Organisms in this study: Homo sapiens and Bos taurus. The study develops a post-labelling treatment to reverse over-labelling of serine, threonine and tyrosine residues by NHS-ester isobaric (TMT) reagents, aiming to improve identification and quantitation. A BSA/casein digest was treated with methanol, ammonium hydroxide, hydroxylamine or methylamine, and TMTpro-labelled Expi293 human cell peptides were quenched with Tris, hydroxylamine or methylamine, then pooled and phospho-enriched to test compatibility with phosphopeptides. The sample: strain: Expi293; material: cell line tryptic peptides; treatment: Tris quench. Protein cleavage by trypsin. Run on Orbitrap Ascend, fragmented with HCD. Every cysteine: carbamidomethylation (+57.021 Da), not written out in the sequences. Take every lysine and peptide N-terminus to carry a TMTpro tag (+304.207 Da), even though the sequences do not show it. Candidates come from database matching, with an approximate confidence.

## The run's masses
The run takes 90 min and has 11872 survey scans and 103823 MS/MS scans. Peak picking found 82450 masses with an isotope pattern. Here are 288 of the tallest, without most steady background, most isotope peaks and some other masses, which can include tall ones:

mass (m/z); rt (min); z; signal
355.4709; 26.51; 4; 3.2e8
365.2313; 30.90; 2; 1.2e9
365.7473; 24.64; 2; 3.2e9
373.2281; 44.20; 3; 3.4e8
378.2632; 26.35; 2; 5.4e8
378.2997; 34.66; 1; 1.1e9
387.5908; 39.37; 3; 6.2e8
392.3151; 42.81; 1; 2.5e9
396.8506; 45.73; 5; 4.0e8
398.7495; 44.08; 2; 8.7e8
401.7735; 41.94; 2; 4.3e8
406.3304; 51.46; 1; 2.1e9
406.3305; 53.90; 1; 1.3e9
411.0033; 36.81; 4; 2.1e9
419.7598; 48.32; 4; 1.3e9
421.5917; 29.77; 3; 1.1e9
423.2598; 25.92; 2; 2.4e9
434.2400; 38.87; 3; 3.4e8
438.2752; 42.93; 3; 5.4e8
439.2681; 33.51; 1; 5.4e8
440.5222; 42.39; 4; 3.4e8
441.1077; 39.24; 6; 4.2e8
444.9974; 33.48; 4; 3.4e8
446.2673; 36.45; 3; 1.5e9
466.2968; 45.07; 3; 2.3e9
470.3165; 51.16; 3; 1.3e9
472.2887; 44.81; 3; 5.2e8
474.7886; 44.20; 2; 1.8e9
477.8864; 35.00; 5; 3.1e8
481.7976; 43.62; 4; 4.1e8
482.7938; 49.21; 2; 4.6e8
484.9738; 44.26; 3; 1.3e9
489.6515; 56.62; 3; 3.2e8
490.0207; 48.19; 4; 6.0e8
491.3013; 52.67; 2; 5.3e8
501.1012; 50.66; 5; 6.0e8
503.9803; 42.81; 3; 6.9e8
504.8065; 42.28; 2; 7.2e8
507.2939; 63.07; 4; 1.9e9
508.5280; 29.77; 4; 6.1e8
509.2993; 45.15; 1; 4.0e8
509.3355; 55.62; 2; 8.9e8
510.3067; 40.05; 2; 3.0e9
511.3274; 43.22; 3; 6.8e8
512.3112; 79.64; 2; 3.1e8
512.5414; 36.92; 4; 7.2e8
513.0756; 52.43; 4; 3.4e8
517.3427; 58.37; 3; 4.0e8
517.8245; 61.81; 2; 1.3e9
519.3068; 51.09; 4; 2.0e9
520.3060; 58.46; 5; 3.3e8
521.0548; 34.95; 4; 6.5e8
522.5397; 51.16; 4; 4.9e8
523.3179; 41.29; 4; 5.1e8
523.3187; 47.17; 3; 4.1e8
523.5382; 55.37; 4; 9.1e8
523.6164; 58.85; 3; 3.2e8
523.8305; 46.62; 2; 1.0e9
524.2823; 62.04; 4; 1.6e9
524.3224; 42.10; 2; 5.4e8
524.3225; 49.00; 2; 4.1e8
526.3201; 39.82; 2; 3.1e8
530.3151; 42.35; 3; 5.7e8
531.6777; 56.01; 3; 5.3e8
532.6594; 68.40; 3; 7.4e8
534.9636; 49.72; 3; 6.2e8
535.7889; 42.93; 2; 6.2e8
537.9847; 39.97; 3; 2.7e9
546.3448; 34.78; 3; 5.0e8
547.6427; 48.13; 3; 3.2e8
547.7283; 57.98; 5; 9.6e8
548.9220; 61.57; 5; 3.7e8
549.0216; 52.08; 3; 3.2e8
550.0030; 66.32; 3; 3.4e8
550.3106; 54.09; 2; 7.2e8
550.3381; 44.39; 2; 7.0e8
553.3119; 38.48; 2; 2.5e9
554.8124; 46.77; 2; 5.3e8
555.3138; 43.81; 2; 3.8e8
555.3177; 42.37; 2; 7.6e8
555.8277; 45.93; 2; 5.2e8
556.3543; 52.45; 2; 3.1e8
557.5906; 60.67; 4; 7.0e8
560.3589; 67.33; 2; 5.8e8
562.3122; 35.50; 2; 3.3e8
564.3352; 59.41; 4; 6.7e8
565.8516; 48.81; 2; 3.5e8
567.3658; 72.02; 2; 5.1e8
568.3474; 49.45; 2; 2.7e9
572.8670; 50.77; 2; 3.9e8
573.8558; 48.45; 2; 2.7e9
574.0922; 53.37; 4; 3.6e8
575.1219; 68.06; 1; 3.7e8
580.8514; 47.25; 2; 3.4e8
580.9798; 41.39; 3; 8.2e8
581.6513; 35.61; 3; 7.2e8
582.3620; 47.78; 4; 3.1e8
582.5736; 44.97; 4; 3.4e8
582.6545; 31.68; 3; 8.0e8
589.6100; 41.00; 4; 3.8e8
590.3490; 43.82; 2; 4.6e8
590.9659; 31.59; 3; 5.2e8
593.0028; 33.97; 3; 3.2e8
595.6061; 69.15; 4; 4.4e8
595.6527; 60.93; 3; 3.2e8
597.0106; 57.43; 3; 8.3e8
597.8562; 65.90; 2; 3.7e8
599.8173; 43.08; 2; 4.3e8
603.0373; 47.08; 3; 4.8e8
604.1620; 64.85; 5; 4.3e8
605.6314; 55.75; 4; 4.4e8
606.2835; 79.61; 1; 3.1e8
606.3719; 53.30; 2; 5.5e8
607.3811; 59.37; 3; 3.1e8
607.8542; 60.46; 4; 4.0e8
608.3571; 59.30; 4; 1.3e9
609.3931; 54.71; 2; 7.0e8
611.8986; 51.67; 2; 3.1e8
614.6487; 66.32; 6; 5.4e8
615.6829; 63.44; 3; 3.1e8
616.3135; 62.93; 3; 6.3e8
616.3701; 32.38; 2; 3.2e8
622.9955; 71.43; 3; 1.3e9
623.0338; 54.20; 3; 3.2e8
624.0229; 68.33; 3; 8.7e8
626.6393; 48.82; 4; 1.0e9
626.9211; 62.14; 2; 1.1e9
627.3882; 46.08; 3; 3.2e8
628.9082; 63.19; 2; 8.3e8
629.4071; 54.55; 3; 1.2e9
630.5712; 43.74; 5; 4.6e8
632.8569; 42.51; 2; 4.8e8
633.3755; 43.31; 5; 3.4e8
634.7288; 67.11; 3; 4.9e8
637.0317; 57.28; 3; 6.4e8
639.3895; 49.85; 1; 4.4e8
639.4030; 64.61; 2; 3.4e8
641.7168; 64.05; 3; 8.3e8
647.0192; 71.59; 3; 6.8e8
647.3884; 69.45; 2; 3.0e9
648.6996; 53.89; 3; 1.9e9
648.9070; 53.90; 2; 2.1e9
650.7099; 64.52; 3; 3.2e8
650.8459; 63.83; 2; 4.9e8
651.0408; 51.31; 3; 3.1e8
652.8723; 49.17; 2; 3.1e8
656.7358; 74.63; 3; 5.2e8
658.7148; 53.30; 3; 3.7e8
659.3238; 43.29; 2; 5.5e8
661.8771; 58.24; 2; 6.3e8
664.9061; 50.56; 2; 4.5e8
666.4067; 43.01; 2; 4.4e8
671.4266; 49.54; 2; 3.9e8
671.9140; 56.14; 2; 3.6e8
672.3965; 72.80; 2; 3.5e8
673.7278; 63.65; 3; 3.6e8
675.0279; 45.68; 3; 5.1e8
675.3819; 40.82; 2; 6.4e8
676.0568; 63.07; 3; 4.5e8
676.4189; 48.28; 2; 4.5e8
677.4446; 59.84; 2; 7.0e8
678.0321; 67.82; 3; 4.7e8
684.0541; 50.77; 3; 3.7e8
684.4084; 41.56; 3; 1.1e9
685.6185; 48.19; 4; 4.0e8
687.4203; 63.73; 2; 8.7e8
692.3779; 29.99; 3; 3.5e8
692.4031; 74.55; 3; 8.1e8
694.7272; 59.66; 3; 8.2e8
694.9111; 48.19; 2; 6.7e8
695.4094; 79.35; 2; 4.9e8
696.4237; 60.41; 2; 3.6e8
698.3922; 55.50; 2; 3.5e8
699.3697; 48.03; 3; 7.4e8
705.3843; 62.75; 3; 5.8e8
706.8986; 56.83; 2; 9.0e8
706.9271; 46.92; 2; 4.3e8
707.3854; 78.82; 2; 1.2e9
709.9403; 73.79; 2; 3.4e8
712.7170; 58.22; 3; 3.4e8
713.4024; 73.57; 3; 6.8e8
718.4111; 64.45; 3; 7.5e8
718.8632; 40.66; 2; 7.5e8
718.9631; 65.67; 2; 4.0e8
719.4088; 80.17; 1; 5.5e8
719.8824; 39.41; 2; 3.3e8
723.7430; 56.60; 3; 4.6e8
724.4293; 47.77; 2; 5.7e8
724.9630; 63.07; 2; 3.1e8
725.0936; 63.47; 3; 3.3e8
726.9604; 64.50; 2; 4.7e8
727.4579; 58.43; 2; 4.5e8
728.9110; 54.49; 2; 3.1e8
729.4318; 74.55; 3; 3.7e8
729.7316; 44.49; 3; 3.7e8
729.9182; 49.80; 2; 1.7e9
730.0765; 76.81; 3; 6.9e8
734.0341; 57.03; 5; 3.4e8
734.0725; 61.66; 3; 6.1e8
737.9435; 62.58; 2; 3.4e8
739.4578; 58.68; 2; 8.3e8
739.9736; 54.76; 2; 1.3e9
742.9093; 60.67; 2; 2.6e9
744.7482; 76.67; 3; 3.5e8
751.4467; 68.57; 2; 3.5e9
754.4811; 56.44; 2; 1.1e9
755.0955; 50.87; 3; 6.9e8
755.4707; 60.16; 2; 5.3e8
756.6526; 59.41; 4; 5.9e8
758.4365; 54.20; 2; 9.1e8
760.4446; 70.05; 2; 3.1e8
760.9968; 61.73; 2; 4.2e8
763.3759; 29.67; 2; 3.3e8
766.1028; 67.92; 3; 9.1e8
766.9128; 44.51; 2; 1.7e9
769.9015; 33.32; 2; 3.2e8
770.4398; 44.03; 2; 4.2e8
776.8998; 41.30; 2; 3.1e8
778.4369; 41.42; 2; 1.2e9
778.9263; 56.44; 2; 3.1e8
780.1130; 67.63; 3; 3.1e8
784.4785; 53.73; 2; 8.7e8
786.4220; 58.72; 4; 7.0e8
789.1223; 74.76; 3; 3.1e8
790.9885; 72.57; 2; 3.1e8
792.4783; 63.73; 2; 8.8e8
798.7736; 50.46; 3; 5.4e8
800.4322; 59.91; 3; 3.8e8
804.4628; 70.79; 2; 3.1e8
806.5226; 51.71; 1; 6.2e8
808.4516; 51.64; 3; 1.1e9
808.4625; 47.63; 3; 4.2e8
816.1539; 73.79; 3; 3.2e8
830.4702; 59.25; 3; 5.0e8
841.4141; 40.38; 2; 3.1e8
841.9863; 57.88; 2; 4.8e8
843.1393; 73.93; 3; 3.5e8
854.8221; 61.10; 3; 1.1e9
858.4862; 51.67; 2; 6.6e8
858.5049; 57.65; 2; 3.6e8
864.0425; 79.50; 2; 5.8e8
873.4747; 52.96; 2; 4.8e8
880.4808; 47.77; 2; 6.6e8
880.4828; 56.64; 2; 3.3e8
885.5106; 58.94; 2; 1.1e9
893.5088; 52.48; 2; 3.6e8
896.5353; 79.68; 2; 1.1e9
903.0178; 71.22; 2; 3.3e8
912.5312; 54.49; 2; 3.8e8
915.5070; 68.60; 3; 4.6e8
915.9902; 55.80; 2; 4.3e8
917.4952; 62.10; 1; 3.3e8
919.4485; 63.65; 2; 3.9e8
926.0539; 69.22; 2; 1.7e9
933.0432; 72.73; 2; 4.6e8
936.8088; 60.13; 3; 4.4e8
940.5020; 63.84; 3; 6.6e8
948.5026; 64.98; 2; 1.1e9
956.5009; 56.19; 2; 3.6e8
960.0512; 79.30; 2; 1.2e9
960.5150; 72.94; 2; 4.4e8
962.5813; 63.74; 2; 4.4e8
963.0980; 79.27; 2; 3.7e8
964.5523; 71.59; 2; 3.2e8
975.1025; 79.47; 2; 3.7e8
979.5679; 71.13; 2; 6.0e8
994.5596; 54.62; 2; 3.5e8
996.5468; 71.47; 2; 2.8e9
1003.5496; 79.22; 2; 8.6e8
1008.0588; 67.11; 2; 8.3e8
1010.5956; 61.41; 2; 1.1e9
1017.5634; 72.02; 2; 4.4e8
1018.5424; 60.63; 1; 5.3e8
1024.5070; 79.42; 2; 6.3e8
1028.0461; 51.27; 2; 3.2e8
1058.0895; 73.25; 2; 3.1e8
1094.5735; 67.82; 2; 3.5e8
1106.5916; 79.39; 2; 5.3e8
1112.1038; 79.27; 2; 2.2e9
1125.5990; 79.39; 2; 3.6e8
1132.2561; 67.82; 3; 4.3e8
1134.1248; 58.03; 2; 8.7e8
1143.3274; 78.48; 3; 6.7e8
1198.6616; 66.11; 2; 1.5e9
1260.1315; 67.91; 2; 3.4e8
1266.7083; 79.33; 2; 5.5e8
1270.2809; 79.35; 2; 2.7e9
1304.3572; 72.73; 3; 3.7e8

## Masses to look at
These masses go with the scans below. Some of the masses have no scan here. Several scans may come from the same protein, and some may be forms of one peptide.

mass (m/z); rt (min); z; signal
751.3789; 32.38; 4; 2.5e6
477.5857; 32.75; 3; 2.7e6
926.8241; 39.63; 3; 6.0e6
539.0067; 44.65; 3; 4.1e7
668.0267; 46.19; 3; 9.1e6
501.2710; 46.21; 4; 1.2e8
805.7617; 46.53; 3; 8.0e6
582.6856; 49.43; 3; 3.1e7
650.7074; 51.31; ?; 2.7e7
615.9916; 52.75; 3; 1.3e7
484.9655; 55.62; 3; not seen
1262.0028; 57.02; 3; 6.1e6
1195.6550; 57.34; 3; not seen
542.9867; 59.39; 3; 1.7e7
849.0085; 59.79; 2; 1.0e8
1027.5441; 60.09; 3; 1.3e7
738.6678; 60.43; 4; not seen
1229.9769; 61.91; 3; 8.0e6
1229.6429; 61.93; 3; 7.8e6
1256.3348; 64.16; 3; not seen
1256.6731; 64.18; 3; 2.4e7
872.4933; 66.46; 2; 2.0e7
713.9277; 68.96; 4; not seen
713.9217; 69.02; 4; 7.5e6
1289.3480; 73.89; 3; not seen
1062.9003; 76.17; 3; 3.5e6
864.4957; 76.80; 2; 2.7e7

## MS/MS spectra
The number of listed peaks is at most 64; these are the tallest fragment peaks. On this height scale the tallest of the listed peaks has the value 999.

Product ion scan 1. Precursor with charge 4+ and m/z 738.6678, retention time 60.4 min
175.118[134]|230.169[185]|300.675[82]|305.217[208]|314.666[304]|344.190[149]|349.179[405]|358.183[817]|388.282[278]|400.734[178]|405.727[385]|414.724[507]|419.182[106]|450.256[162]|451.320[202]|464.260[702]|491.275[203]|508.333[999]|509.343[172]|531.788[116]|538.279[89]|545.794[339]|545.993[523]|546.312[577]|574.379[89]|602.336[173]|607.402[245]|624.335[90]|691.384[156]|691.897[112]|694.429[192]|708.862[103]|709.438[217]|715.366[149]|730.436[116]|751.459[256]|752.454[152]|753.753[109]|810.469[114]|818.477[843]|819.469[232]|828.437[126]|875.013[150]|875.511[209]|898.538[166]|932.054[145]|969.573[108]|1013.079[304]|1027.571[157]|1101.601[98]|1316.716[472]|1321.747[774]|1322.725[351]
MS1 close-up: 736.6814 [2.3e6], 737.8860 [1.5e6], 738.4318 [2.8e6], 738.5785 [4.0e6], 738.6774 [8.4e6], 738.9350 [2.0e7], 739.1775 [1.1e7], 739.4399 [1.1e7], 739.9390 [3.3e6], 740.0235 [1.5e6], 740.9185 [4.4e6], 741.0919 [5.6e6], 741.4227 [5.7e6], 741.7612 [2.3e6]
Sequences that fit:
  GEHSIVYLKPSYAFGSVGK | confident, 99%
Source protein: Peptidyl-prolyl cis-trans isomerase FKBP4 (FKBP4, Q02790)
Peak identities:
| m/z | ion |
|---|---|
| 314.666 | b3^2 |
| 349.179 | b4-18^2 |
| 358.183 | b4^2 |
| 405.727 | b5-18^2 |
| 414.724 | b5^2 |
| 451.320 | y1 |
| 464.260 | b6^2 |
| 491.275 | b2 |
| 508.333 | y2 |
| 545.794 | b7^2 |
| 545.993 | b9^3 |
| 602.336 | b8^2 |
| 607.402 | y3 |
| 694.429 | y4 |
| 715.366 | b4 |
| 751.459 | y5 |
| 818.477 | b9^2 |
| 828.437 | b5 |
| 875.013 | y11^2 |
| 875.511 | y11^2 M+1 |
| 898.538 | y6 |
| 969.573 | y7 |
| 1013.079 | y13^2 |
| 1027.571 | b13^2 |
| 1316.716 | y10 |

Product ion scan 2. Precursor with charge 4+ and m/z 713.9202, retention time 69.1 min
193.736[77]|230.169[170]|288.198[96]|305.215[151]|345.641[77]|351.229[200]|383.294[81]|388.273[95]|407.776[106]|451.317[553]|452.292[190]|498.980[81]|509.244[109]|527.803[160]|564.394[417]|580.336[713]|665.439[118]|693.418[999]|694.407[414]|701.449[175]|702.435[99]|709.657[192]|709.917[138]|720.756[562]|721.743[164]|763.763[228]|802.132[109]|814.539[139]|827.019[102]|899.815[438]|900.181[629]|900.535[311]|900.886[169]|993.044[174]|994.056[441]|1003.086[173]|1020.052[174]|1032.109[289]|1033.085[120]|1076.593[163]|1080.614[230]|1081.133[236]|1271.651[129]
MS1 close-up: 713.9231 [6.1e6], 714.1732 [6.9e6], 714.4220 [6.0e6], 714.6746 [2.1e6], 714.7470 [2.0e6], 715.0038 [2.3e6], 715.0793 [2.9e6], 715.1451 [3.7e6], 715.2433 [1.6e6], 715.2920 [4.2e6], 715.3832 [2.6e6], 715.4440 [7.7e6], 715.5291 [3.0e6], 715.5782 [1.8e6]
Sequences that fit:
  FQIPPNAELKYELHLK | leaning, 80%
  FQIPPNAELKYEIHLK | doubtful, 5%
Source protein: Peptidyl-prolyl cis-trans isomerase FKBP4 (FKBP4, Q02790)
Peak identities (top candidate):
| m/z | ion |
|---|---|
| 351.229 | y3^2 |
| 407.776 | y4^2 |
| 451.317 | y1 |
| 564.394 | y2 |
| 580.336 | b2 |
| 693.418 | b3 |
| 701.449 | y3 |
| 709.657 | prec-17^4 |
| 720.756 | y13^3 |
| 763.763 | b14^3 |
| 814.539 | y4 |
| 1020.052 | b12^2 |
| 1032.109 | y12^2 |
| 1076.593 | b13^2 |
| 1080.614 | y13^2 |

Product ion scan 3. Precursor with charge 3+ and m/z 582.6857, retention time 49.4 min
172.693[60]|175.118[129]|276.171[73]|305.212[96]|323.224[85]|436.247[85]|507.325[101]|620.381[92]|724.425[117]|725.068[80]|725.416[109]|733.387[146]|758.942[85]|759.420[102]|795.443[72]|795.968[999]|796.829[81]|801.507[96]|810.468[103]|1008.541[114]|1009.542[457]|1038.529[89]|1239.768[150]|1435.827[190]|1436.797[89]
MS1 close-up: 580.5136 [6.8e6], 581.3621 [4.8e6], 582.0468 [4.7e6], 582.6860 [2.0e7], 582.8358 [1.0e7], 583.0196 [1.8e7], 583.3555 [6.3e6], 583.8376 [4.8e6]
Sequences that fit:
  MAPEVLPKPR | fairly confident, 90%
Source protein: Cytochrome c oxidase subunit 6C (COX6C, P09669)
Peak identities:
| m/z | ion |
|---|---|
| 175.118 | y1 |
| 305.212 | whole tag |
| 436.247 | b1 |
| 620.381 | y8^2 |
| 733.387 | b4 |
| 801.507 | y4 |
| 1239.768 | y8 |

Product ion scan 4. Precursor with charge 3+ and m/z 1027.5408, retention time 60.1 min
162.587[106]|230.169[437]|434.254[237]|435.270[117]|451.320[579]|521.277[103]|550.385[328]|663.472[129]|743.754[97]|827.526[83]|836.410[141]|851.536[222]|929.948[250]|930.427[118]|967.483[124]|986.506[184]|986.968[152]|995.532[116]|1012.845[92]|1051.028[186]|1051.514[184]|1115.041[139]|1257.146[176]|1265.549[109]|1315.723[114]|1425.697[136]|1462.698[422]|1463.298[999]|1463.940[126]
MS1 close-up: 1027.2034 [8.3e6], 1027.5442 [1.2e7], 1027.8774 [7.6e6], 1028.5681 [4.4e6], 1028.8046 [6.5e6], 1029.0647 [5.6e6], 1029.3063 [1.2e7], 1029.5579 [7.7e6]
Sequences that fit:
  ESWEMNSEEKLEQSTIVK at M+1 | fairly confident, 95%
Source protein: Peptidyl-prolyl cis-trans isomerase FKBP4 (FKBP4, Q02790)
Peak identities:
| m/z | ion |
|---|---|
| 434.254 | b1 |
| 451.320 | y1 |
| 550.385 | y2 |
| 663.472 | y3 |
| 827.526 | y9^2 |
| 836.410 | b4 |
| 851.536 | y5 |
| 929.948 | b10^2 |
| 986.506 | b11^2 |
| 1051.028 | b12^2 |
| 1115.041 | b13^2 |
| 1257.146 | b16-17^2 |

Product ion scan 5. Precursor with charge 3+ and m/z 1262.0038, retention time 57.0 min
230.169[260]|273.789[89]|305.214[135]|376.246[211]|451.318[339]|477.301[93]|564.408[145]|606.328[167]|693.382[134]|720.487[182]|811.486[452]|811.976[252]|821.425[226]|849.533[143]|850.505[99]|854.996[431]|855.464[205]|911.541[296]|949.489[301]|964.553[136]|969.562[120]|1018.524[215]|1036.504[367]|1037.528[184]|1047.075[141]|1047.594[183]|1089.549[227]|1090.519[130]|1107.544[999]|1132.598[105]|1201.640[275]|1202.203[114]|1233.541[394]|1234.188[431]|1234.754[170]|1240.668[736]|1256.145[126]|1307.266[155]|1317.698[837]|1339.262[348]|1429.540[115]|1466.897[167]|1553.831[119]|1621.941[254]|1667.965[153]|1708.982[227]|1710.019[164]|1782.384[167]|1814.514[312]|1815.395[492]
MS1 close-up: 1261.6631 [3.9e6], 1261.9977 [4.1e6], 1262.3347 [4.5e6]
Sequences that fit:
  ATESGAQSAPLPM[+15.9949]EGVDISPKQDEGVLK at M+1 | confident, 98%
Source protein: Peptidyl-prolyl cis-trans isomerase FKBP4 (FKBP4, Q02790)
Peak identities:
| m/z | ion |
|---|---|
| 305.214 | whole tag |
| 376.246 | b1 |
| 451.318 | y1 |
| 477.301 | b2 |
| 564.408 | y2 |
| 606.328 | b3 |
| 693.382 | b4 |
| 720.487 | y4 |
| 811.486 | y9^2 |
| 821.425 | b6 |
| 849.533 | y5 |
| 854.996 | y10^2 |
| 911.541 | y11^2 |
| 949.489 | b7 |
| 964.553 | y6 |
| 1018.524 | b8-18 |
| 1036.504 | b8 |
| 1089.549 | b9-18 |
| 1090.519 | b9-17 |
| 1107.544 | b9 |
| 1317.698 | b11 |
| 1621.941 | y9 |
| 1708.982 | y10 |

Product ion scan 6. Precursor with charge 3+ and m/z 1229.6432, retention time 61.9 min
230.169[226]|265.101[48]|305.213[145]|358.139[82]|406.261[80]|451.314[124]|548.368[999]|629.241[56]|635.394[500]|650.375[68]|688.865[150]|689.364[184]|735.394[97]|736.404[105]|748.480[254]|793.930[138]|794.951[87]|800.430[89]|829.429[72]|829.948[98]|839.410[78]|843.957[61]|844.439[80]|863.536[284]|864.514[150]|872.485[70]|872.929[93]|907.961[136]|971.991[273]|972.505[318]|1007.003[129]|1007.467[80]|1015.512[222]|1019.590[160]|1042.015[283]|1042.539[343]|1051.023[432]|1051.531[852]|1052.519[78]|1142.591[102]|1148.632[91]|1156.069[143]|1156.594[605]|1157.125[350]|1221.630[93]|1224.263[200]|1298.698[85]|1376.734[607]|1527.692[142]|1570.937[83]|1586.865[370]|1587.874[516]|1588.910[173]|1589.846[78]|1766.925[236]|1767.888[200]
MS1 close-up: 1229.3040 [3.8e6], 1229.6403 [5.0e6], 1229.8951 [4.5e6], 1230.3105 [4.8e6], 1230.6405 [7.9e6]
Sequences that fit:
  TAEEMKATESGAQSAPLPMEGVDISPK | confident, 99%
Source protein: Peptidyl-prolyl cis-trans isomerase FKBP4 (FKBP4, Q02790)
Peak identities:
| m/z | ion |
|---|---|
| 305.213 | whole tag |
| 358.139 | int(PME) |
| 406.261 | b1 |
| 451.314 | y1 |
| 548.368 | y2 |
| 635.394 | y3 |
| 688.865 | y10^2 |
| 689.364 | y10^2 M+1 |
| 736.404 | y11-18^2 |
| 748.480 | y4 |
| 793.930 | y12^2 |
| 800.430 | b9^2 |
| 843.957 | b10^2 |
| 907.961 | b12^2 |
| 971.991 | b13^2 |
| 972.505 | y16^2 |
| 1007.003 | b14-17^2 |
| 1015.512 | b14^2 |
| 1019.590 | y7 |
| 1042.015 | b15-18^2 |
| 1051.023 | b15^2 |
| 1051.531 | b15^2 M+1 |
| 1148.632 | y8 |
| 1298.698 | b6 |
| 1376.734 | y10 |
| 1586.865 | y12 |
| 1587.874 | y12 M+1 |

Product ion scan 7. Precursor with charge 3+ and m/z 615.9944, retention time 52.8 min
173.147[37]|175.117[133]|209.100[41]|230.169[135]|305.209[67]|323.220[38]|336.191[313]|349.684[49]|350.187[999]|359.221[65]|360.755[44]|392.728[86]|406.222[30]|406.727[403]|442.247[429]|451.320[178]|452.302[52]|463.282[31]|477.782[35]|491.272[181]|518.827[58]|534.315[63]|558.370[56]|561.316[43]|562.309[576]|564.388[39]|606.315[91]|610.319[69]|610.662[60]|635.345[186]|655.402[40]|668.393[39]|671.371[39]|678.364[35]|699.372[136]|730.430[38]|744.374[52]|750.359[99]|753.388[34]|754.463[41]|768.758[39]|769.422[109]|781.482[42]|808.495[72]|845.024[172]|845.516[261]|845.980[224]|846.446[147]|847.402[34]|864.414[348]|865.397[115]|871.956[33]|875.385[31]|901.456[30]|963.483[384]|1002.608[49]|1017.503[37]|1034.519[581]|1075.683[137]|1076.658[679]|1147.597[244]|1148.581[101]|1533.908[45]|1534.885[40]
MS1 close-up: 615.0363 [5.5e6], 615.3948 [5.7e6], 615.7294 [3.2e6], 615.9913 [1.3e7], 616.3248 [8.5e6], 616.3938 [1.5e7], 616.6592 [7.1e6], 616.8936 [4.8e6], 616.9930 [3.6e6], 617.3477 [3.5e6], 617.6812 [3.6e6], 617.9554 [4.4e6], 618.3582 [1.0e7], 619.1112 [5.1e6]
Sequences that fit:
  GEAHLAVNDFELAR | confident, 99%
Source protein: Peptidyl-prolyl cis-trans isomerase FKBP4 (FKBP4, Q02790)
Peak identities:
| m/z | ion |
|---|---|
| 175.117 | y1 |
| 209.100 | int(AH) |
| 305.209 | whole tag |
| 350.187 | b4^2 |
| 406.727 | b5^2 |
| 442.247 | b6^2 |
| 463.282 | a2 |
| 491.272 | b2 |
| 534.315 | a3 |
| 562.309 | b3 |
| 606.315 | b9^2 |
| 610.319 | prec-17^3 |
| 635.345 | y5 |
| 671.371 | a4 |
| 699.372 | b4 |
| 744.374 | b11^2 |
| 750.359 | y6 |
| 864.414 | y7 |
| 963.483 | y8 |
| 1017.503 | y9-17 |
| 1034.519 | y9 |
| 1147.597 | y10 |

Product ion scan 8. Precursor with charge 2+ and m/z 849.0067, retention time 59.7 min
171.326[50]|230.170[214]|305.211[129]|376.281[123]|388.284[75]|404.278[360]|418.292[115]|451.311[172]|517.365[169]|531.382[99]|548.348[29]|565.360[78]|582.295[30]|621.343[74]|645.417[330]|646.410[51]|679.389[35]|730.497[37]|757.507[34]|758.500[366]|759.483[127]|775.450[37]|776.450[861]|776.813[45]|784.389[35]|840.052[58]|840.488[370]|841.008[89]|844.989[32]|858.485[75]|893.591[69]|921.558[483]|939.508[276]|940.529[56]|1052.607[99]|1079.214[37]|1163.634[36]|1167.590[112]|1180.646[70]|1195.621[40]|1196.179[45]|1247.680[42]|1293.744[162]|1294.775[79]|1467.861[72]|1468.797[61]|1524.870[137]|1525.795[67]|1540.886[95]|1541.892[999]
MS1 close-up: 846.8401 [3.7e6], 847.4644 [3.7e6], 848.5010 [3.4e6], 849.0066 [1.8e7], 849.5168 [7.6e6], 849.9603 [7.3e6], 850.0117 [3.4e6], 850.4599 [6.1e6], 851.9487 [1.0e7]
Sequences that fit:
  VLQLYPNNK | confident, 99%
Source protein: Peptidyl-prolyl cis-trans isomerase FKBP4 (FKBP4, Q02790)
Peak identities:
| m/z | ion |
|---|---|
| 305.211 | whole tag |
| 376.281 | a1 |
| 404.278 | b1 |
| 451.311 | y1 |
| 517.365 | b2 |
| 565.360 | y2 |
| 645.417 | b3 |
| 679.389 | y3 |
| 758.500 | b4 |
| 776.450 | y4 |
| 840.488 | prec-17^2 |
| 921.558 | b5 |
| 939.508 | y5 |
| 1052.607 | y6 |
| 1163.634 | y7-17 |
| 1180.646 | y7 |
| 1293.744 | y8 |

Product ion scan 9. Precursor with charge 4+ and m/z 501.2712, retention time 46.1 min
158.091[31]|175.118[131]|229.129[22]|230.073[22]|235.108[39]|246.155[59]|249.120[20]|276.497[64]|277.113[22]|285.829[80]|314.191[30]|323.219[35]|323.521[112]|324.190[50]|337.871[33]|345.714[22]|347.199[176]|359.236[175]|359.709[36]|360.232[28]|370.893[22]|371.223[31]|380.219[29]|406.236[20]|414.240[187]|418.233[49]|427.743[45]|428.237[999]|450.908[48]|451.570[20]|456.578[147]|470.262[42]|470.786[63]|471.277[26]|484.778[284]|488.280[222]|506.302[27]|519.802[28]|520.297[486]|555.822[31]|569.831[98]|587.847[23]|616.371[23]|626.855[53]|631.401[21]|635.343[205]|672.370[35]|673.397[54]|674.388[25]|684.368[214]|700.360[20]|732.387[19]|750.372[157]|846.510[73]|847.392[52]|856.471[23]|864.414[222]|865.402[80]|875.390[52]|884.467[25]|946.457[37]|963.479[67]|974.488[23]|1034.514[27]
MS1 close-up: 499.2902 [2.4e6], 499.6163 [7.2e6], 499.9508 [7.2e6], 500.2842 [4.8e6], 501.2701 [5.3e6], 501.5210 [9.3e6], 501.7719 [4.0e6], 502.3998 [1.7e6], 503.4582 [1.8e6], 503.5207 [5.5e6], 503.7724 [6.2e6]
Against scan 7, the neutral mass is about 156.09 Da heavier. Shared peaks include that scan's y1, y5, y6, y7, y8 and y9. Moved by the same mass, divided by the ion's charge: scan 7's b4^2 to 428.237 (b5^2 here), b5^2 to 484.778 (b6^2 here), b6^2 to 520.297 (b7^2 here), b9^2 to 684.368 (b10^2 here).
Sequences that fit:
  RGEAHLAVNDFELAR | confident, 99%
Source protein: Peptidyl-prolyl cis-trans isomerase FKBP4 (FKBP4, Q02790)
Peak identities:
| m/z | ion |
|---|---|
| 158.091 | y1-17 |
| 175.118 | y1 |
| 229.129 | y2-17 |
| 230.073 | int(ND) |
| 246.155 | y2 |
| 285.829 | b5^3 |
| 323.521 | b6^3 |
| 324.190 | b3^2 |
| 347.199 | b7^3 |
| 359.236 | y3 |
| 359.709 | b4^2 |
| 380.219 | b8^3 |
| 418.233 | b9^3 |
| 428.237 | b5^2 |
| 456.578 | b10^3 |
| 470.262 | y4-18 |
| 484.778 | b6^2 |
| 488.280 | y4 |
| 520.297 | b7^2 |
| 569.831 | b8^2 |
| 626.855 | b9^2 |
| 635.343 | y5 |
| 684.368 | b10^2 |
| 750.372 | y6 |
| 847.392 | y7-17 |
| 864.414 | y7 |
| 946.457 | y8-17 |
| 963.479 | y8 |
| 1034.514 | y9 |

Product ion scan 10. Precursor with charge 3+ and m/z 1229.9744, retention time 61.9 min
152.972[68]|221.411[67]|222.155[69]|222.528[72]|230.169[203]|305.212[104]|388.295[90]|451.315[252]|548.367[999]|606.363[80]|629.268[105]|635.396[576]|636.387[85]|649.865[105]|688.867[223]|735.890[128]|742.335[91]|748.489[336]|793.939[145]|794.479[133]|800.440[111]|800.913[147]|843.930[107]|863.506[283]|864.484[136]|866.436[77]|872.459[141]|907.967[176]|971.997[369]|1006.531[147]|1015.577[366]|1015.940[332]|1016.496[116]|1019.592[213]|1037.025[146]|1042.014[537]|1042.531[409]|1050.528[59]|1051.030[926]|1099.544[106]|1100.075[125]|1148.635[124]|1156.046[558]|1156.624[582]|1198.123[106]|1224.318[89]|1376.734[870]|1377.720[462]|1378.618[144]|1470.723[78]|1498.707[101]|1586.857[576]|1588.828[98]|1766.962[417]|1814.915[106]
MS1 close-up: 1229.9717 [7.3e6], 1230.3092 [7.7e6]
Sequences that fit:
  TAEEMKATESGAQSAPLPMEGVDISPK at M+1 | confident, 99%
Source protein: Peptidyl-prolyl cis-trans isomerase FKBP4 (FKBP4, Q02790)
Peak identities:
| m/z | ion |
|---|---|
| 305.212 | whole tag |
| 451.315 | y1 |
| 548.367 | y2 |
| 635.396 | y3 |
| 649.865 | b6^2 |
| 688.867 | y10^2 |
| 735.890 | b8^2 |
| 748.489 | y4 |
| 793.939 | y12^2 |
| 800.440 | b9^2 |
| 843.930 | b10^2 |
| 863.506 | y5 |
| 872.459 | b11^2 |
| 907.967 | b12^2 |
| 971.997 | b13^2 |
| 1019.592 | y7 |
| 1042.014 | b15-18^2 |
| 1042.531 | b15-17^2 |
| 1051.030 | b15^2 |
| 1099.544 | b16^2 |
| 1100.075 | y19-18^2 |
| 1148.635 | y8 |
| 1376.734 | y10 |
| 1586.857 | y12 |
| 1814.915 | b12 |

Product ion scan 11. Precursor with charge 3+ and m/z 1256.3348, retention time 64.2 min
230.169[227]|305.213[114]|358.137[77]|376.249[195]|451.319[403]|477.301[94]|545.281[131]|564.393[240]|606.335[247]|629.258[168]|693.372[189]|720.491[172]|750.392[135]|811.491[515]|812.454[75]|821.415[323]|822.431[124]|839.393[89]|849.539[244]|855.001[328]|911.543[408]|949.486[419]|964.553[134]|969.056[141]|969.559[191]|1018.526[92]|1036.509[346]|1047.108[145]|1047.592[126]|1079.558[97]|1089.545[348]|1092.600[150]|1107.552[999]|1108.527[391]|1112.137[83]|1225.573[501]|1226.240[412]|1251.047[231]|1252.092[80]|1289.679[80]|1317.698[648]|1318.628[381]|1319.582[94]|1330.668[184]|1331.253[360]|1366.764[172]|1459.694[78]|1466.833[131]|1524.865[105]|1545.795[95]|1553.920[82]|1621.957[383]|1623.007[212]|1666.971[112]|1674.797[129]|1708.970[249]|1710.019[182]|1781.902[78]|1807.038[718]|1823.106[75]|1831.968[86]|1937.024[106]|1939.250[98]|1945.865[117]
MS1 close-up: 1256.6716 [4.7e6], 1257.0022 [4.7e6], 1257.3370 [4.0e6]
Sequences that fit:
  ATESGAQSAPLPMEGVDISPKQDEGVLK | confident, 99%
Source protein: Peptidyl-prolyl cis-trans isomerase FKBP4 (FKBP4, Q02790)
Peak identities:
| m/z | ion |
|---|---|
| 305.213 | whole tag |
| 376.249 | b1 |
| 451.319 | y1 |
| 477.301 | b2 |
| 564.393 | y2 |
| 606.335 | b3 |
| 629.258 | int(PMEGVD) |
| 693.372 | b4 |
| 720.491 | y4 |
| 750.392 | b5 |
| 811.491 | y9^2 |
| 821.415 | b6 |
| 849.539 | y5 |
| 855.001 | y10^2 |
| 911.543 | y11^2 |
| 949.486 | b7 |
| 964.553 | y6 |
| 969.056 | y12^2 |
| 969.559 | y12^2 M+1 |
| 1018.526 | b8-18 |
| 1036.509 | b8 |
| 1047.108 | y14^2 |
| 1079.558 | a9 |
| 1089.545 | b9-18 |
| 1092.600 | y7 |
| 1107.552 | b9 |
| 1317.698 | b11 |
| 1545.795 | b13 |
| 1621.957 | y9 |
| 1674.797 | b14 |
| 1708.970 | y10 |

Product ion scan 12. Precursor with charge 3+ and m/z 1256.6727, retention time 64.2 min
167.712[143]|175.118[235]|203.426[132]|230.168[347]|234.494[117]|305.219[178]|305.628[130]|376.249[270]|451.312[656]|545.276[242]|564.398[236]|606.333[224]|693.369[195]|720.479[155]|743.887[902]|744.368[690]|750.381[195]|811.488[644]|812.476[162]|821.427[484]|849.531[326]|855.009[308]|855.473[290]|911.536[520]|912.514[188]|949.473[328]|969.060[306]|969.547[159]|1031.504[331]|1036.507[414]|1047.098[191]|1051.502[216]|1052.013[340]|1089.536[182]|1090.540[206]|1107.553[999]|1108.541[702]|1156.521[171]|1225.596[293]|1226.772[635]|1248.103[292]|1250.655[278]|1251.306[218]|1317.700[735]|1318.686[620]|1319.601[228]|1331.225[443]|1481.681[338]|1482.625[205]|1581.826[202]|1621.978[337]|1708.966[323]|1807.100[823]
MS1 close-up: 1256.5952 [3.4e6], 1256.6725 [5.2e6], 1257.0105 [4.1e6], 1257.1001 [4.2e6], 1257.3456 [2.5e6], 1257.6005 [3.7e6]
Sequences that fit:
  ATESGAQSAPLPMEGVDISPKQDEGVLK at M+1 | confident, 99%
Source protein: Peptidyl-prolyl cis-trans isomerase FKBP4 (FKBP4, Q02790)
Peak identities:
| m/z | ion |
|---|---|
| 376.249 | b1 |
| 451.312 | y1 |
| 564.398 | y2 |
| 606.333 | b3 |
| 693.369 | b4 |
| 720.479 | y4 |
| 750.381 | b5 |
| 811.488 | y9^2 |
| 821.427 | b6 |
| 849.531 | y5 |
| 855.009 | y10^2 |
| 911.536 | y11^2 |
| 949.473 | b7 |
| 969.060 | y12^2 |
| 1036.507 | b8 |
| 1047.098 | y14^2 |
| 1089.536 | b9-18 |
| 1090.540 | b9-17 |
| 1107.553 | b9 |
| 1250.655 | prec-17^3 |
| 1317.700 | b11 |
| 1621.978 | y9 |
| 1708.966 | y10 |

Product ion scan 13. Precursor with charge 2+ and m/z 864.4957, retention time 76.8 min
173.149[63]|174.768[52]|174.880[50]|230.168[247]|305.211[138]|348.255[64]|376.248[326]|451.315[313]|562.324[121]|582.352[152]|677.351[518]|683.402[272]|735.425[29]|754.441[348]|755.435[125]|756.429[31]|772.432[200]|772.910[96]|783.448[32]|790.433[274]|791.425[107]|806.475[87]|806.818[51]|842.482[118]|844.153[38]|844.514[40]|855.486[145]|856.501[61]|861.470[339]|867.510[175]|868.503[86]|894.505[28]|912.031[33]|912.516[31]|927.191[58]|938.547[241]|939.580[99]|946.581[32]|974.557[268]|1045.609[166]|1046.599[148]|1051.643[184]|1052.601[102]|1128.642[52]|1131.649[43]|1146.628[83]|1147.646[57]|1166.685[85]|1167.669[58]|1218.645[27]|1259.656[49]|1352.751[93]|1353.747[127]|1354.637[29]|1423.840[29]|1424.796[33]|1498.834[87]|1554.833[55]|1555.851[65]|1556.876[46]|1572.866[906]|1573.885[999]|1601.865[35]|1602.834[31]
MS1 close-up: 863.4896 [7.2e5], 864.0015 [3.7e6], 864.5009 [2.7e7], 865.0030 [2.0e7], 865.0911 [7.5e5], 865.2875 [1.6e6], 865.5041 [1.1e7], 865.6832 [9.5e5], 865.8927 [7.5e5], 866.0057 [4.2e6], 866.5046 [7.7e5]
Sequences that fit:
  AWDIAIATMK | confident, 99%
Source protein: Peptidyl-prolyl cis-trans isomerase FKBP4 (FKBP4, Q02790)
Peak identities:
| m/z | ion |
|---|---|
| 305.211 | whole tag |
| 348.255 | a1 |
| 376.248 | b1 |
| 451.315 | y1 |
| 562.324 | b2 |
| 582.352 | y2 |
| 677.351 | b3 |
| 683.402 | y3 |
| 754.441 | y4 |
| 772.432 | b4-18 |
| 790.433 | b4 |
| 855.486 | prec-18^2 |
| 861.470 | b5 |
| 867.510 | y5 |
| 938.547 | y6 |
| 974.557 | b6 |
| 1051.643 | y7 |
| 1128.642 | b8-18 |
| 1146.628 | b8 |
| 1166.685 | y8 |
| 1259.656 | b9-18 |
| 1352.751 | y9 |
| 1353.747 | y9 M+1 |

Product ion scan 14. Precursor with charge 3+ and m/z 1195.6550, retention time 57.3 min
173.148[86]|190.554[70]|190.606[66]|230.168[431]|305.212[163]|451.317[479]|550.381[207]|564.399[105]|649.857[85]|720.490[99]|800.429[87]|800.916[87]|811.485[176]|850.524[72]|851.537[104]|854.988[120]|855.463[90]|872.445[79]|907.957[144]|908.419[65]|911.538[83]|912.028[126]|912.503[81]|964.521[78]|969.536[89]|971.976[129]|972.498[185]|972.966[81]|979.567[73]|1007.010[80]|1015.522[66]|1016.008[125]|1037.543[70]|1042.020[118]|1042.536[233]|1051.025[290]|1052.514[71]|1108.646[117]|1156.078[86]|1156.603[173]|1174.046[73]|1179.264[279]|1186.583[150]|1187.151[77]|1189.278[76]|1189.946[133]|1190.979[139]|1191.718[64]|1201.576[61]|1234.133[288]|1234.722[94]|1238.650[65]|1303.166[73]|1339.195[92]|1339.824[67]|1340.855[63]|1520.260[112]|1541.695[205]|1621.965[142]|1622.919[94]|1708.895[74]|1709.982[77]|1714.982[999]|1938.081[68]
Sequences that fit:
  AKESWEMNSEEKLEQSTIVK at M+2 | tentative, 60%
  AKESWEMN[+0.9840]SEEKLEQSTIVK at M+1 | doubtful, 25%
Source protein: Peptidyl-prolyl cis-trans isomerase FKBP4 (FKBP4, Q02790)
Peak identities (top candidate):
| m/z | ion |
|---|---|
| 305.212 | whole tag |
| 451.317 | y1 |
| 550.381 | y2 |
| 851.537 | y5 |
| 1108.646 | y7 |
| 1187.151 | y15^2 |

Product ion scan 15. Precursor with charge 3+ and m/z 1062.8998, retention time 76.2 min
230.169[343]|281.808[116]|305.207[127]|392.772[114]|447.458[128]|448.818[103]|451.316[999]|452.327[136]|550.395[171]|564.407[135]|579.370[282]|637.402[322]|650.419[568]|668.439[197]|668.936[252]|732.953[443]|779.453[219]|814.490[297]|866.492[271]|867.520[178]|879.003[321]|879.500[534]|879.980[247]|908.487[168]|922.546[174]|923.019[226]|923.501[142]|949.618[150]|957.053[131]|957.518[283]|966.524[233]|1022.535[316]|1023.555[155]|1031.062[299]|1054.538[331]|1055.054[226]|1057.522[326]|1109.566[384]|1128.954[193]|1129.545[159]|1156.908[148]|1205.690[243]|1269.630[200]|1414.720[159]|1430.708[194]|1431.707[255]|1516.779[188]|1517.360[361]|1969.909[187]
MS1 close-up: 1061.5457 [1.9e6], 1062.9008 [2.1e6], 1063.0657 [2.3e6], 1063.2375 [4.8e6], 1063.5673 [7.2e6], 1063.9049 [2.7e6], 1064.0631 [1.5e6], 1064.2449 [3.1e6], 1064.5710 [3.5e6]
Sequences that fit:
  KIVSWLEYESSFSNEEAQK | confident, 99%
Source protein: Peptidyl-prolyl cis-trans isomerase FKBP4 (FKBP4, Q02790)
Peak identities:
| m/z | ion |
|---|---|
| 451.316 | y1 |
| 579.370 | y2 |
| 650.419 | y3 |
| 668.439 | b6^2 |
| 668.936 | b6^2 M+1 |
| 732.953 | b7^2 |
| 779.453 | y4 |
| 814.490 | b8^2 |
| 879.003 | b9^2 |
| 879.500 | b9^2 M+1 |
| 908.487 | y5 |
| 957.053 | b11-18^2 |
| 957.518 | b11-17^2 |
| 1022.535 | y6 |
| 1031.062 | b12-17^2 |
| 1109.566 | y7 |
| 1430.708 | y10 |
| 1431.707 | y10 M+1 |

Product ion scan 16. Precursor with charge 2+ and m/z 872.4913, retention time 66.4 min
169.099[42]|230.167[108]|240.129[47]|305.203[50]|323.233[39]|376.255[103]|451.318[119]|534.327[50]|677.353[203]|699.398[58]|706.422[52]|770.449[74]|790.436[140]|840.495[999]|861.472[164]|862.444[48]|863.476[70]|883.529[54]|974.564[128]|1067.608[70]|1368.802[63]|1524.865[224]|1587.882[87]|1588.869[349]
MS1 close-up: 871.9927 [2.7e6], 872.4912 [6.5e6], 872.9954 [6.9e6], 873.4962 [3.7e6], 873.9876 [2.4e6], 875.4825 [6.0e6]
Compared with scan 13, this peptide measures about 15.99 Da heavier. Recurring here: scan 13's b1, b3, b4, b5, b6 and y1. Shifted by that mass: scan 13's y3 to 699.398, y4 to 770.449.
Sequences that fit:
  AWDIAIATM[+15.9949]K | confident, 99%
Source protein: Peptidyl-prolyl cis-trans isomerase FKBP4 (FKBP4, Q02790)
Peak identities:
| m/z | ion |
|---|---|
| 376.255 | b1 |
| 451.318 | y1 |
| 534.327 | y7^2 |
| 677.353 | b3 |
| 699.398 | y3 |
| 770.449 | y4 |
| 790.436 | b4 |
| 840.495 | prec-64^2 |
| 861.472 | b5 |
| 883.529 | y5 |
| 974.564 | b6 |

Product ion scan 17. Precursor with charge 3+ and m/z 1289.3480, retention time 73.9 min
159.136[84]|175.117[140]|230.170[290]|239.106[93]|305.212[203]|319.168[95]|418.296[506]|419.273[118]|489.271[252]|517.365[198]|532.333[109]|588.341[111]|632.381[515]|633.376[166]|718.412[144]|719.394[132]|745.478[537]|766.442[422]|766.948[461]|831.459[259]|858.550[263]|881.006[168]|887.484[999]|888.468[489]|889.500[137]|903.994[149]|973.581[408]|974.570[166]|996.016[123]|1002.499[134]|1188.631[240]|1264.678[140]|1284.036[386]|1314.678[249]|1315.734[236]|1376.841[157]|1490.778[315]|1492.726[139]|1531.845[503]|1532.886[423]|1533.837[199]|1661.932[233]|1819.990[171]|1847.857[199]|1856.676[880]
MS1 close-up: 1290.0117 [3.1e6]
Sequences that fit:
  IVDIIDTTGSGDVNTATEVEPKDGEIVGLSGR | fairly confident, 90%
Source protein: Tripeptidyl-peptidase 2 (TPP2, P29144)
Peak identities:
| m/z | ion |
|---|---|
| 175.117 | y1 |
| 305.212 | whole tag |
| 319.168 | y3 |
| 418.296 | b1 |
| 489.271 | y5 |
| 517.365 | b2 |
| 588.341 | y6 |
| 632.381 | b3 |
| 745.478 | b4 |
| 766.442 | y12^2 |
| 766.948 | y12^2 M+1 |
| 858.550 | b5 |
| 887.484 | y9 |
| 973.581 | b6 |
| 1002.499 | y10 |
| 1531.845 | y12 |

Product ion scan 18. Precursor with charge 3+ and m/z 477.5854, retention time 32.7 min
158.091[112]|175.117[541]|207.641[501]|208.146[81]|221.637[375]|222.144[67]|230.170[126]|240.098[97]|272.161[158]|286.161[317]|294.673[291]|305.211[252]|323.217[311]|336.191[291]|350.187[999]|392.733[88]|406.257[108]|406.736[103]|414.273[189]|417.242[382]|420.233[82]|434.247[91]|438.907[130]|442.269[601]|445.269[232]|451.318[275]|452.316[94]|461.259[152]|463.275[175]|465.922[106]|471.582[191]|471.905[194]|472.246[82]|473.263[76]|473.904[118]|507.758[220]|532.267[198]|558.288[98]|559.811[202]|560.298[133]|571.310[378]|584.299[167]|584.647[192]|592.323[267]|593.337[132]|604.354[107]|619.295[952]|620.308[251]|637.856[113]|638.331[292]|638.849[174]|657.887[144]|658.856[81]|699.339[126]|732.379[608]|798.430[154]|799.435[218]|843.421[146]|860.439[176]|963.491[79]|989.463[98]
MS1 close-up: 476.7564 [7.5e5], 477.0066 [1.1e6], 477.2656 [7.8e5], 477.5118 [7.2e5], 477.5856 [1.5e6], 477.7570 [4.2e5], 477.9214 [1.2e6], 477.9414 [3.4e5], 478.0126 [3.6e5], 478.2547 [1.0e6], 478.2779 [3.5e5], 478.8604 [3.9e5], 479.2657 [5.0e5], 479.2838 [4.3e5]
Sequences that fit:
  HEQISDLER | confident, 99%
Source protein: Tripeptidyl-peptidase 2 (TPP2, P29144)
Peak identities:
| m/z | ion |
|---|---|
| 158.091 | y1-17 |
| 175.117 | y1 |
| 221.637 | b1^2 |
| 286.161 | b2^2 |
| 305.211 | whole tag |
| 350.187 | b3^2 |
| 414.273 | a1 |
| 417.242 | y3 |
| 442.269 | b1 |
| 471.582 | prec-18^3 |
| 471.905 | prec-17^3 |
| 507.758 | b6^2 |
| 532.267 | y4 |
| 571.310 | b2 |
| 619.295 | y5 |
| 620.308 | b8-17^2 |
| 732.379 | y6 |
| 860.439 | y7 |

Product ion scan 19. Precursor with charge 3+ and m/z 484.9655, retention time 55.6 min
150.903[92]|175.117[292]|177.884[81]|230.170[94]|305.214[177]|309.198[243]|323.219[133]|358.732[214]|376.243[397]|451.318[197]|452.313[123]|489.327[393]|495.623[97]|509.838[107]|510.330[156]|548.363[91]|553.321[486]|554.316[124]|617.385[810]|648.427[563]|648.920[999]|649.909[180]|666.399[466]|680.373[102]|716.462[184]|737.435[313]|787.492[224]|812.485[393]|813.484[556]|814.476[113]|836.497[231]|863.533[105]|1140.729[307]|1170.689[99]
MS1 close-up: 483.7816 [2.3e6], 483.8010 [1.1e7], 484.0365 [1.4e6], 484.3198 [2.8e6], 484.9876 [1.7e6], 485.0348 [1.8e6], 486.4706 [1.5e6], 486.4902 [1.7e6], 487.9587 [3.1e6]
Sequences that fit:
  ALQVALGAHLR | confident, 99%
Source protein: 5-taurinomethyluridine-[tRNA] synthase subunit GTPB3, mitochondrial (GTPBP3, Q969Y2)
Peak identities:
| m/z | ion |
|---|---|
| 175.117 | y1 |
| 305.214 | whole tag |
| 376.243 | b1 |
| 489.327 | b2 |
| 553.321 | y5 |
| 617.385 | b3 |
| 666.399 | y6 |
| 716.462 | b4 |
| 737.435 | y7 |
| 787.492 | b5 |
| 836.497 | y8 |

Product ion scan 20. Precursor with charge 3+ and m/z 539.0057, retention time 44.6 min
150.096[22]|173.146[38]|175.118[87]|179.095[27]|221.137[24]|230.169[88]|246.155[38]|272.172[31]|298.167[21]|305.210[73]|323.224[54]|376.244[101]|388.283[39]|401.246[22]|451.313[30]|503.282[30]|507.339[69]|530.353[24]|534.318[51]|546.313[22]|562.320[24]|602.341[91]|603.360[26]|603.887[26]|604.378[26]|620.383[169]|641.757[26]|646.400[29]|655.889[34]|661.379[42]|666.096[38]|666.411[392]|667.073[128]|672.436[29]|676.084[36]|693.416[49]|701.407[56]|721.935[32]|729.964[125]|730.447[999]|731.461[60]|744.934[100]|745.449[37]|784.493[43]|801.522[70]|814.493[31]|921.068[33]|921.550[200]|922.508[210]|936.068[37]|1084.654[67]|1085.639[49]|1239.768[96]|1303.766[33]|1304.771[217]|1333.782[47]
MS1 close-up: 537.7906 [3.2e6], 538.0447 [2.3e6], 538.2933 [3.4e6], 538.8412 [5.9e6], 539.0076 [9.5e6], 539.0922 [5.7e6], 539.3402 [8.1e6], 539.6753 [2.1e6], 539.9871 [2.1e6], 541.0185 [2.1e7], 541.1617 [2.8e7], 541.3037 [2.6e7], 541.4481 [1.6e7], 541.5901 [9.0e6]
Compared with scan 3, this peptide measures about 131.04 Da lighter. Shared peaks include that scan's y1, y4, y8 and y8^2. Shifted by that mass: scan 3's b4 to 602.341 (b3 here).
Sequences that fit:
  APEVLPKPR | confident, 99%
Source protein: Cytochrome c oxidase subunit 6C (COX6C, P09669)
Peak identities:
| m/z | ion |
|---|---|
| 175.118 | y1 |
| 272.172 | y2 |
| 305.210 | whole tag |
| 376.244 | b1 |
| 507.339 | y6^2 |
| 602.341 | b3 |
| 620.383 | y8^2 |
| 701.407 | b4 |
| 784.493 | y4-17 |
| 801.522 | y4 |
| 814.493 | b5 |
| 1239.768 | y8 |

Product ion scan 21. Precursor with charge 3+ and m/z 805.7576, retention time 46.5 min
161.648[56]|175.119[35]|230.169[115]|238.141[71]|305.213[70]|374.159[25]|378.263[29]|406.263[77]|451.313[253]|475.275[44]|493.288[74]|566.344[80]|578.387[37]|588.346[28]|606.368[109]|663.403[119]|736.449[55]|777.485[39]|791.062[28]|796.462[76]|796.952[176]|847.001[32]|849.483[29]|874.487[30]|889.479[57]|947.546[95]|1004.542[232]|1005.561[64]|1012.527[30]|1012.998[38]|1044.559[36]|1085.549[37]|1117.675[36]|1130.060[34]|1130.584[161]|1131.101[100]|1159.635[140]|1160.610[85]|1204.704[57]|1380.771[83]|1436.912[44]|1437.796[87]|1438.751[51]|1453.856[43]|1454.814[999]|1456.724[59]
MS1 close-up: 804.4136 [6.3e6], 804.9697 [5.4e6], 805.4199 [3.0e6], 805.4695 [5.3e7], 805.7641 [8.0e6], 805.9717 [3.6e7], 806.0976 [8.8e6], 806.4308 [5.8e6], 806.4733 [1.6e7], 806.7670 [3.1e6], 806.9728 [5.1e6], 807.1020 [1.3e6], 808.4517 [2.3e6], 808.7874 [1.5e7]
Sequences that fit: unidentified

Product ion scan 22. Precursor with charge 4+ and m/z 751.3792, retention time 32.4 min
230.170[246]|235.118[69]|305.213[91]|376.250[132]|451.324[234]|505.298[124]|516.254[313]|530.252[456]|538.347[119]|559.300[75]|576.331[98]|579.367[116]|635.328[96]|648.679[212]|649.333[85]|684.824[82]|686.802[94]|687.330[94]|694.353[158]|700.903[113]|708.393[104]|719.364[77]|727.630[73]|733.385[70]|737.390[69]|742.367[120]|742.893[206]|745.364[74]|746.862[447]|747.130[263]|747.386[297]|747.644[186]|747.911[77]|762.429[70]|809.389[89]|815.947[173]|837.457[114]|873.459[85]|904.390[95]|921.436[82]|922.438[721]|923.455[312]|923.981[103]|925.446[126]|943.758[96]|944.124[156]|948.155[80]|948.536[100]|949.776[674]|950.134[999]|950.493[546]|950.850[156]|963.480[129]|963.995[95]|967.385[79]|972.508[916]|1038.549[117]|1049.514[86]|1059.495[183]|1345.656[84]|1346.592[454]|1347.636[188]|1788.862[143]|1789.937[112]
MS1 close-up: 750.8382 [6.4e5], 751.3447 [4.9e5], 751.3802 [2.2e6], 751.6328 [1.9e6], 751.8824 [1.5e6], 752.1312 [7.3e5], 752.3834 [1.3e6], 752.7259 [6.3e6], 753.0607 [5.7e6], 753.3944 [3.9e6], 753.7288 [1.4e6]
Sequences that fit:
  AEASSGDHPTDTEMKEEQK | confident, 99%
Source protein: Peptidyl-prolyl cis-trans isomerase FKBP4 (FKBP4, Q02790)
Peak identities:
| m/z | ion |
|---|---|
| 305.213 | whole tag |
| 376.250 | b1 |
| 451.324 | y1 |
| 505.298 | b2 |
| 530.252 | b8^2 |
| 576.331 | b3 |
| 579.367 | y2 |
| 648.679 | y11^3 |
| 686.802 | b11^2 |
| 694.353 | y12^3 |
| 700.903 | y6^2 |
| 747.130 | prec-17^4 |
| 747.386 | prec-17^4 M+1 |
| 747.644 | prec-17^4 M+2 |
| 815.947 | y8^2 |
| 837.457 | y4 |
| 873.459 | y9^2 |
| 922.438 | b7 |
| 923.981 | y10^2 |
| 963.995 | y11-17^2 |
| 972.508 | y11^2 |
| 1059.495 | b8 |

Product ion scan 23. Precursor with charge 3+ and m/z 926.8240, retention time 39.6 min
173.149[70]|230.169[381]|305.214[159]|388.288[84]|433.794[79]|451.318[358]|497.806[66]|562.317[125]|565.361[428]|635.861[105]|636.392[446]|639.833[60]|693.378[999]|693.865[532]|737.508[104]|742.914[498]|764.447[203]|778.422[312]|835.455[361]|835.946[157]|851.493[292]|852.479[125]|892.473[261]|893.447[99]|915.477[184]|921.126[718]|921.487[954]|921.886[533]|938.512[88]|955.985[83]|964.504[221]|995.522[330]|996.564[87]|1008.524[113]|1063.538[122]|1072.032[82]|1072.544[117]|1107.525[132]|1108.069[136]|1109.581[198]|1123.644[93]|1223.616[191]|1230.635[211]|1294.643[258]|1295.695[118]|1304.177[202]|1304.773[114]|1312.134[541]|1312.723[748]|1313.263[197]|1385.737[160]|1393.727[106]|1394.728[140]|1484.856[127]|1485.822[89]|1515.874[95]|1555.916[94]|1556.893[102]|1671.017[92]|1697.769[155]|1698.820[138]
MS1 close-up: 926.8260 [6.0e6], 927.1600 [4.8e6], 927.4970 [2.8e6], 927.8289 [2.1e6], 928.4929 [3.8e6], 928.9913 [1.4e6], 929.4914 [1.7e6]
Sequences that fit:
  KQEEFDVANNGSSQANK | confident, 99%
Source protein: Tripeptidyl-peptidase 2 (TPP2, P29144)
Peak identities:
| m/z | ion |
|---|---|
| 305.214 | whole tag |
| 451.318 | y1 |
| 497.806 | b3^2 |
| 562.317 | b4^2 |
| 565.361 | y2 |
| 635.861 | b5^2 |
| 636.392 | y3 |
| 693.378 | b6^2 |
| 737.508 | b1 |
| 742.914 | b7^2 |
| 764.447 | y4 |
| 778.422 | b8^2 |
| 835.455 | b9^2 |
| 851.493 | y5 |
| 892.473 | b10^2 |
| 921.487 | y6-17 |
| 938.512 | y6 |
| 955.985 | b12-17^2 |
| 964.504 | b12^2 |
| 995.522 | y7 |
| 1063.538 | b14-17^2 |
| 1072.032 | b14^2 |
| 1109.581 | y8 |
| 1123.644 | b4 |
| 1223.616 | y9 |
| 1294.643 | y10 |
| 1385.737 | b6 |
| 1393.727 | y11 |
| 1394.728 | y11 M+1 |

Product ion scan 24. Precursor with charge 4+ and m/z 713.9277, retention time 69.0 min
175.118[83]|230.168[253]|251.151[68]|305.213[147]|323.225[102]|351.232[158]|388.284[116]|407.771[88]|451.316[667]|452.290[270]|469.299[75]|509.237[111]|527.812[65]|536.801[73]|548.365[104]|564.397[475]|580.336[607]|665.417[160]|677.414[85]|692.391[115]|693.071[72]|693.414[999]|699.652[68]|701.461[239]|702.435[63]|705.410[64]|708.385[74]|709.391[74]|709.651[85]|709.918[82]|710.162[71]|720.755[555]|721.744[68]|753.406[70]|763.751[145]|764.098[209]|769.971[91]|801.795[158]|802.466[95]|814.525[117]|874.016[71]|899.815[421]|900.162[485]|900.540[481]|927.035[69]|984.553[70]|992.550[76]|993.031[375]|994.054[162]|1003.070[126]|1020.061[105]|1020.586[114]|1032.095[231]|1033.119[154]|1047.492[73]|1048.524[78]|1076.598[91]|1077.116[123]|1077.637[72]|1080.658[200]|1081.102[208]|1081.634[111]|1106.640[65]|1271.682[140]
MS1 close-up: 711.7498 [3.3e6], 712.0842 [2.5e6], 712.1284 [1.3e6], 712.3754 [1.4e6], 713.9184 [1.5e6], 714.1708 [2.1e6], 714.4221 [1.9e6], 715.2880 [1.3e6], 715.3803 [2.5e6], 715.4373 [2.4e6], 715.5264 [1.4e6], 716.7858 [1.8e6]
Sequences that fit:
  FQIPPNAELKYELHLK | leaning, 80%
  FQIPPNAELKYEIHLK | doubtful, 5%
Source protein: Peptidyl-prolyl cis-trans isomerase FKBP4 (FKBP4, Q02790)
Peak identities (top candidate):
| m/z | ion |
|---|---|
| 305.213 | whole tag |
| 351.232 | y3^2 |
| 407.771 | y4^2 |
| 451.316 | y1 |
| 452.290 | b1 |
| 564.397 | y2 |
| 580.336 | b2 |
| 665.417 | a3 |
| 693.414 | b3 |
| 701.461 | y3 |
| 709.651 | prec-17^4 |
| 720.755 | y13^3 |
| 763.751 | b14^3 |
| 769.971 | y7^2 |
| 814.525 | y4 |
| 874.016 | b10^2 |
| 984.553 | b6-17 |
| 1020.061 | b12^2 |
| 1032.095 | y12^2 |
| 1076.598 | b13^2 |
| 1106.640 | y6 |

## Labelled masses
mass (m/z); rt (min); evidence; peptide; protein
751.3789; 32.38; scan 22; AEASSGDHPTDTEMKEEQK; FKBP4
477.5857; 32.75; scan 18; HEQISDLER; TPP2
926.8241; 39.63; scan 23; KQEEFDVANNGSSQANK; TPP2
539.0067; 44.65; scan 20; APEVLPKPR; COX6C
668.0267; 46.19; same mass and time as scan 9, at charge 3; RGEAHLAVNDFELAR; FKBP4
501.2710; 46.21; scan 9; RGEAHLAVNDFELAR; FKBP4
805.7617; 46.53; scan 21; no label; -
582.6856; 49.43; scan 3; MAPEVLPKPR; COX6C
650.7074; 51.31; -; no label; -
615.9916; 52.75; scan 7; GEAHLAVNDFELAR; FKBP4
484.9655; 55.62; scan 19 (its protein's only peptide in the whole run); ALQVALGAHLR; GTPBP3 (rests on one peptide)
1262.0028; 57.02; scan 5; ATESGAQSAPLPM[+15.9949]EGVDISPKQDEGVLK at M+1; FKBP4
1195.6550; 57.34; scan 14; AKESWEMNSEEKLEQSTIVK at M+2 (uncertain); FKBP4
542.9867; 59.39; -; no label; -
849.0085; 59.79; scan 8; VLQLYPNNK; FKBP4
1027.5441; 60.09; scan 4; ESWEMNSEEKLEQSTIVK at M+1; FKBP4
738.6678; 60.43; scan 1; GEHSIVYLKPSYAFGSVGK; FKBP4
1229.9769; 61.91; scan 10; TAEEMKATESGAQSAPLPMEGVDISPK at M+1; FKBP4
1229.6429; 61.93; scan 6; TAEEMKATESGAQSAPLPMEGVDISPK; FKBP4
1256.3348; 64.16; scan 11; ATESGAQSAPLPMEGVDISPKQDEGVLK; FKBP4
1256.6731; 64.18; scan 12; ATESGAQSAPLPMEGVDISPKQDEGVLK at M+1; FKBP4
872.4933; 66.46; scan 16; AWDIAIATM[+15.9949]K; FKBP4
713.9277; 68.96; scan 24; FQIPPNAELKYELHLK (I or L uncertain); FKBP4
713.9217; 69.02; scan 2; FQIPPNAELKYELHLK (I or L uncertain); FKBP4
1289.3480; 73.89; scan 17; IVDIIDTTGSGDVNTATEVEPKDGEIVGLSGR; TPP2
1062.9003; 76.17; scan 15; KIVSWLEYESSFSNEEAQK; FKBP4
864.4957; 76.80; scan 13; AWDIAIATMK; FKBP4

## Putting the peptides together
- Scans 1, 2, 4, 5, 6, 7, 8, 9, 10, 11, 12, 13, 14, 15, 16, 22 and 24: 12 peptides of Peptidyl-prolyl cis-trans isomerase FKBP4 (FKBP4, Q02790). These scans cover residues 2-35, 89-98, 214-232, 235-250, 255-274, 295-313, 359-373, 379-387 and 427-445 of its 459 residues.
- Scans 3 and 20: 2 peptides of Cytochrome c oxidase subunit 6C (COX6C, P09669). These scans cover residues 1-10 of its 75 residues.
- Scans 17, 18 and 23: 3 peptides of Tripeptidyl-peptidase 2 (TPP2, P29144). These scans cover residues 64-95, 152-168 and 894-902 of its 1249 residues.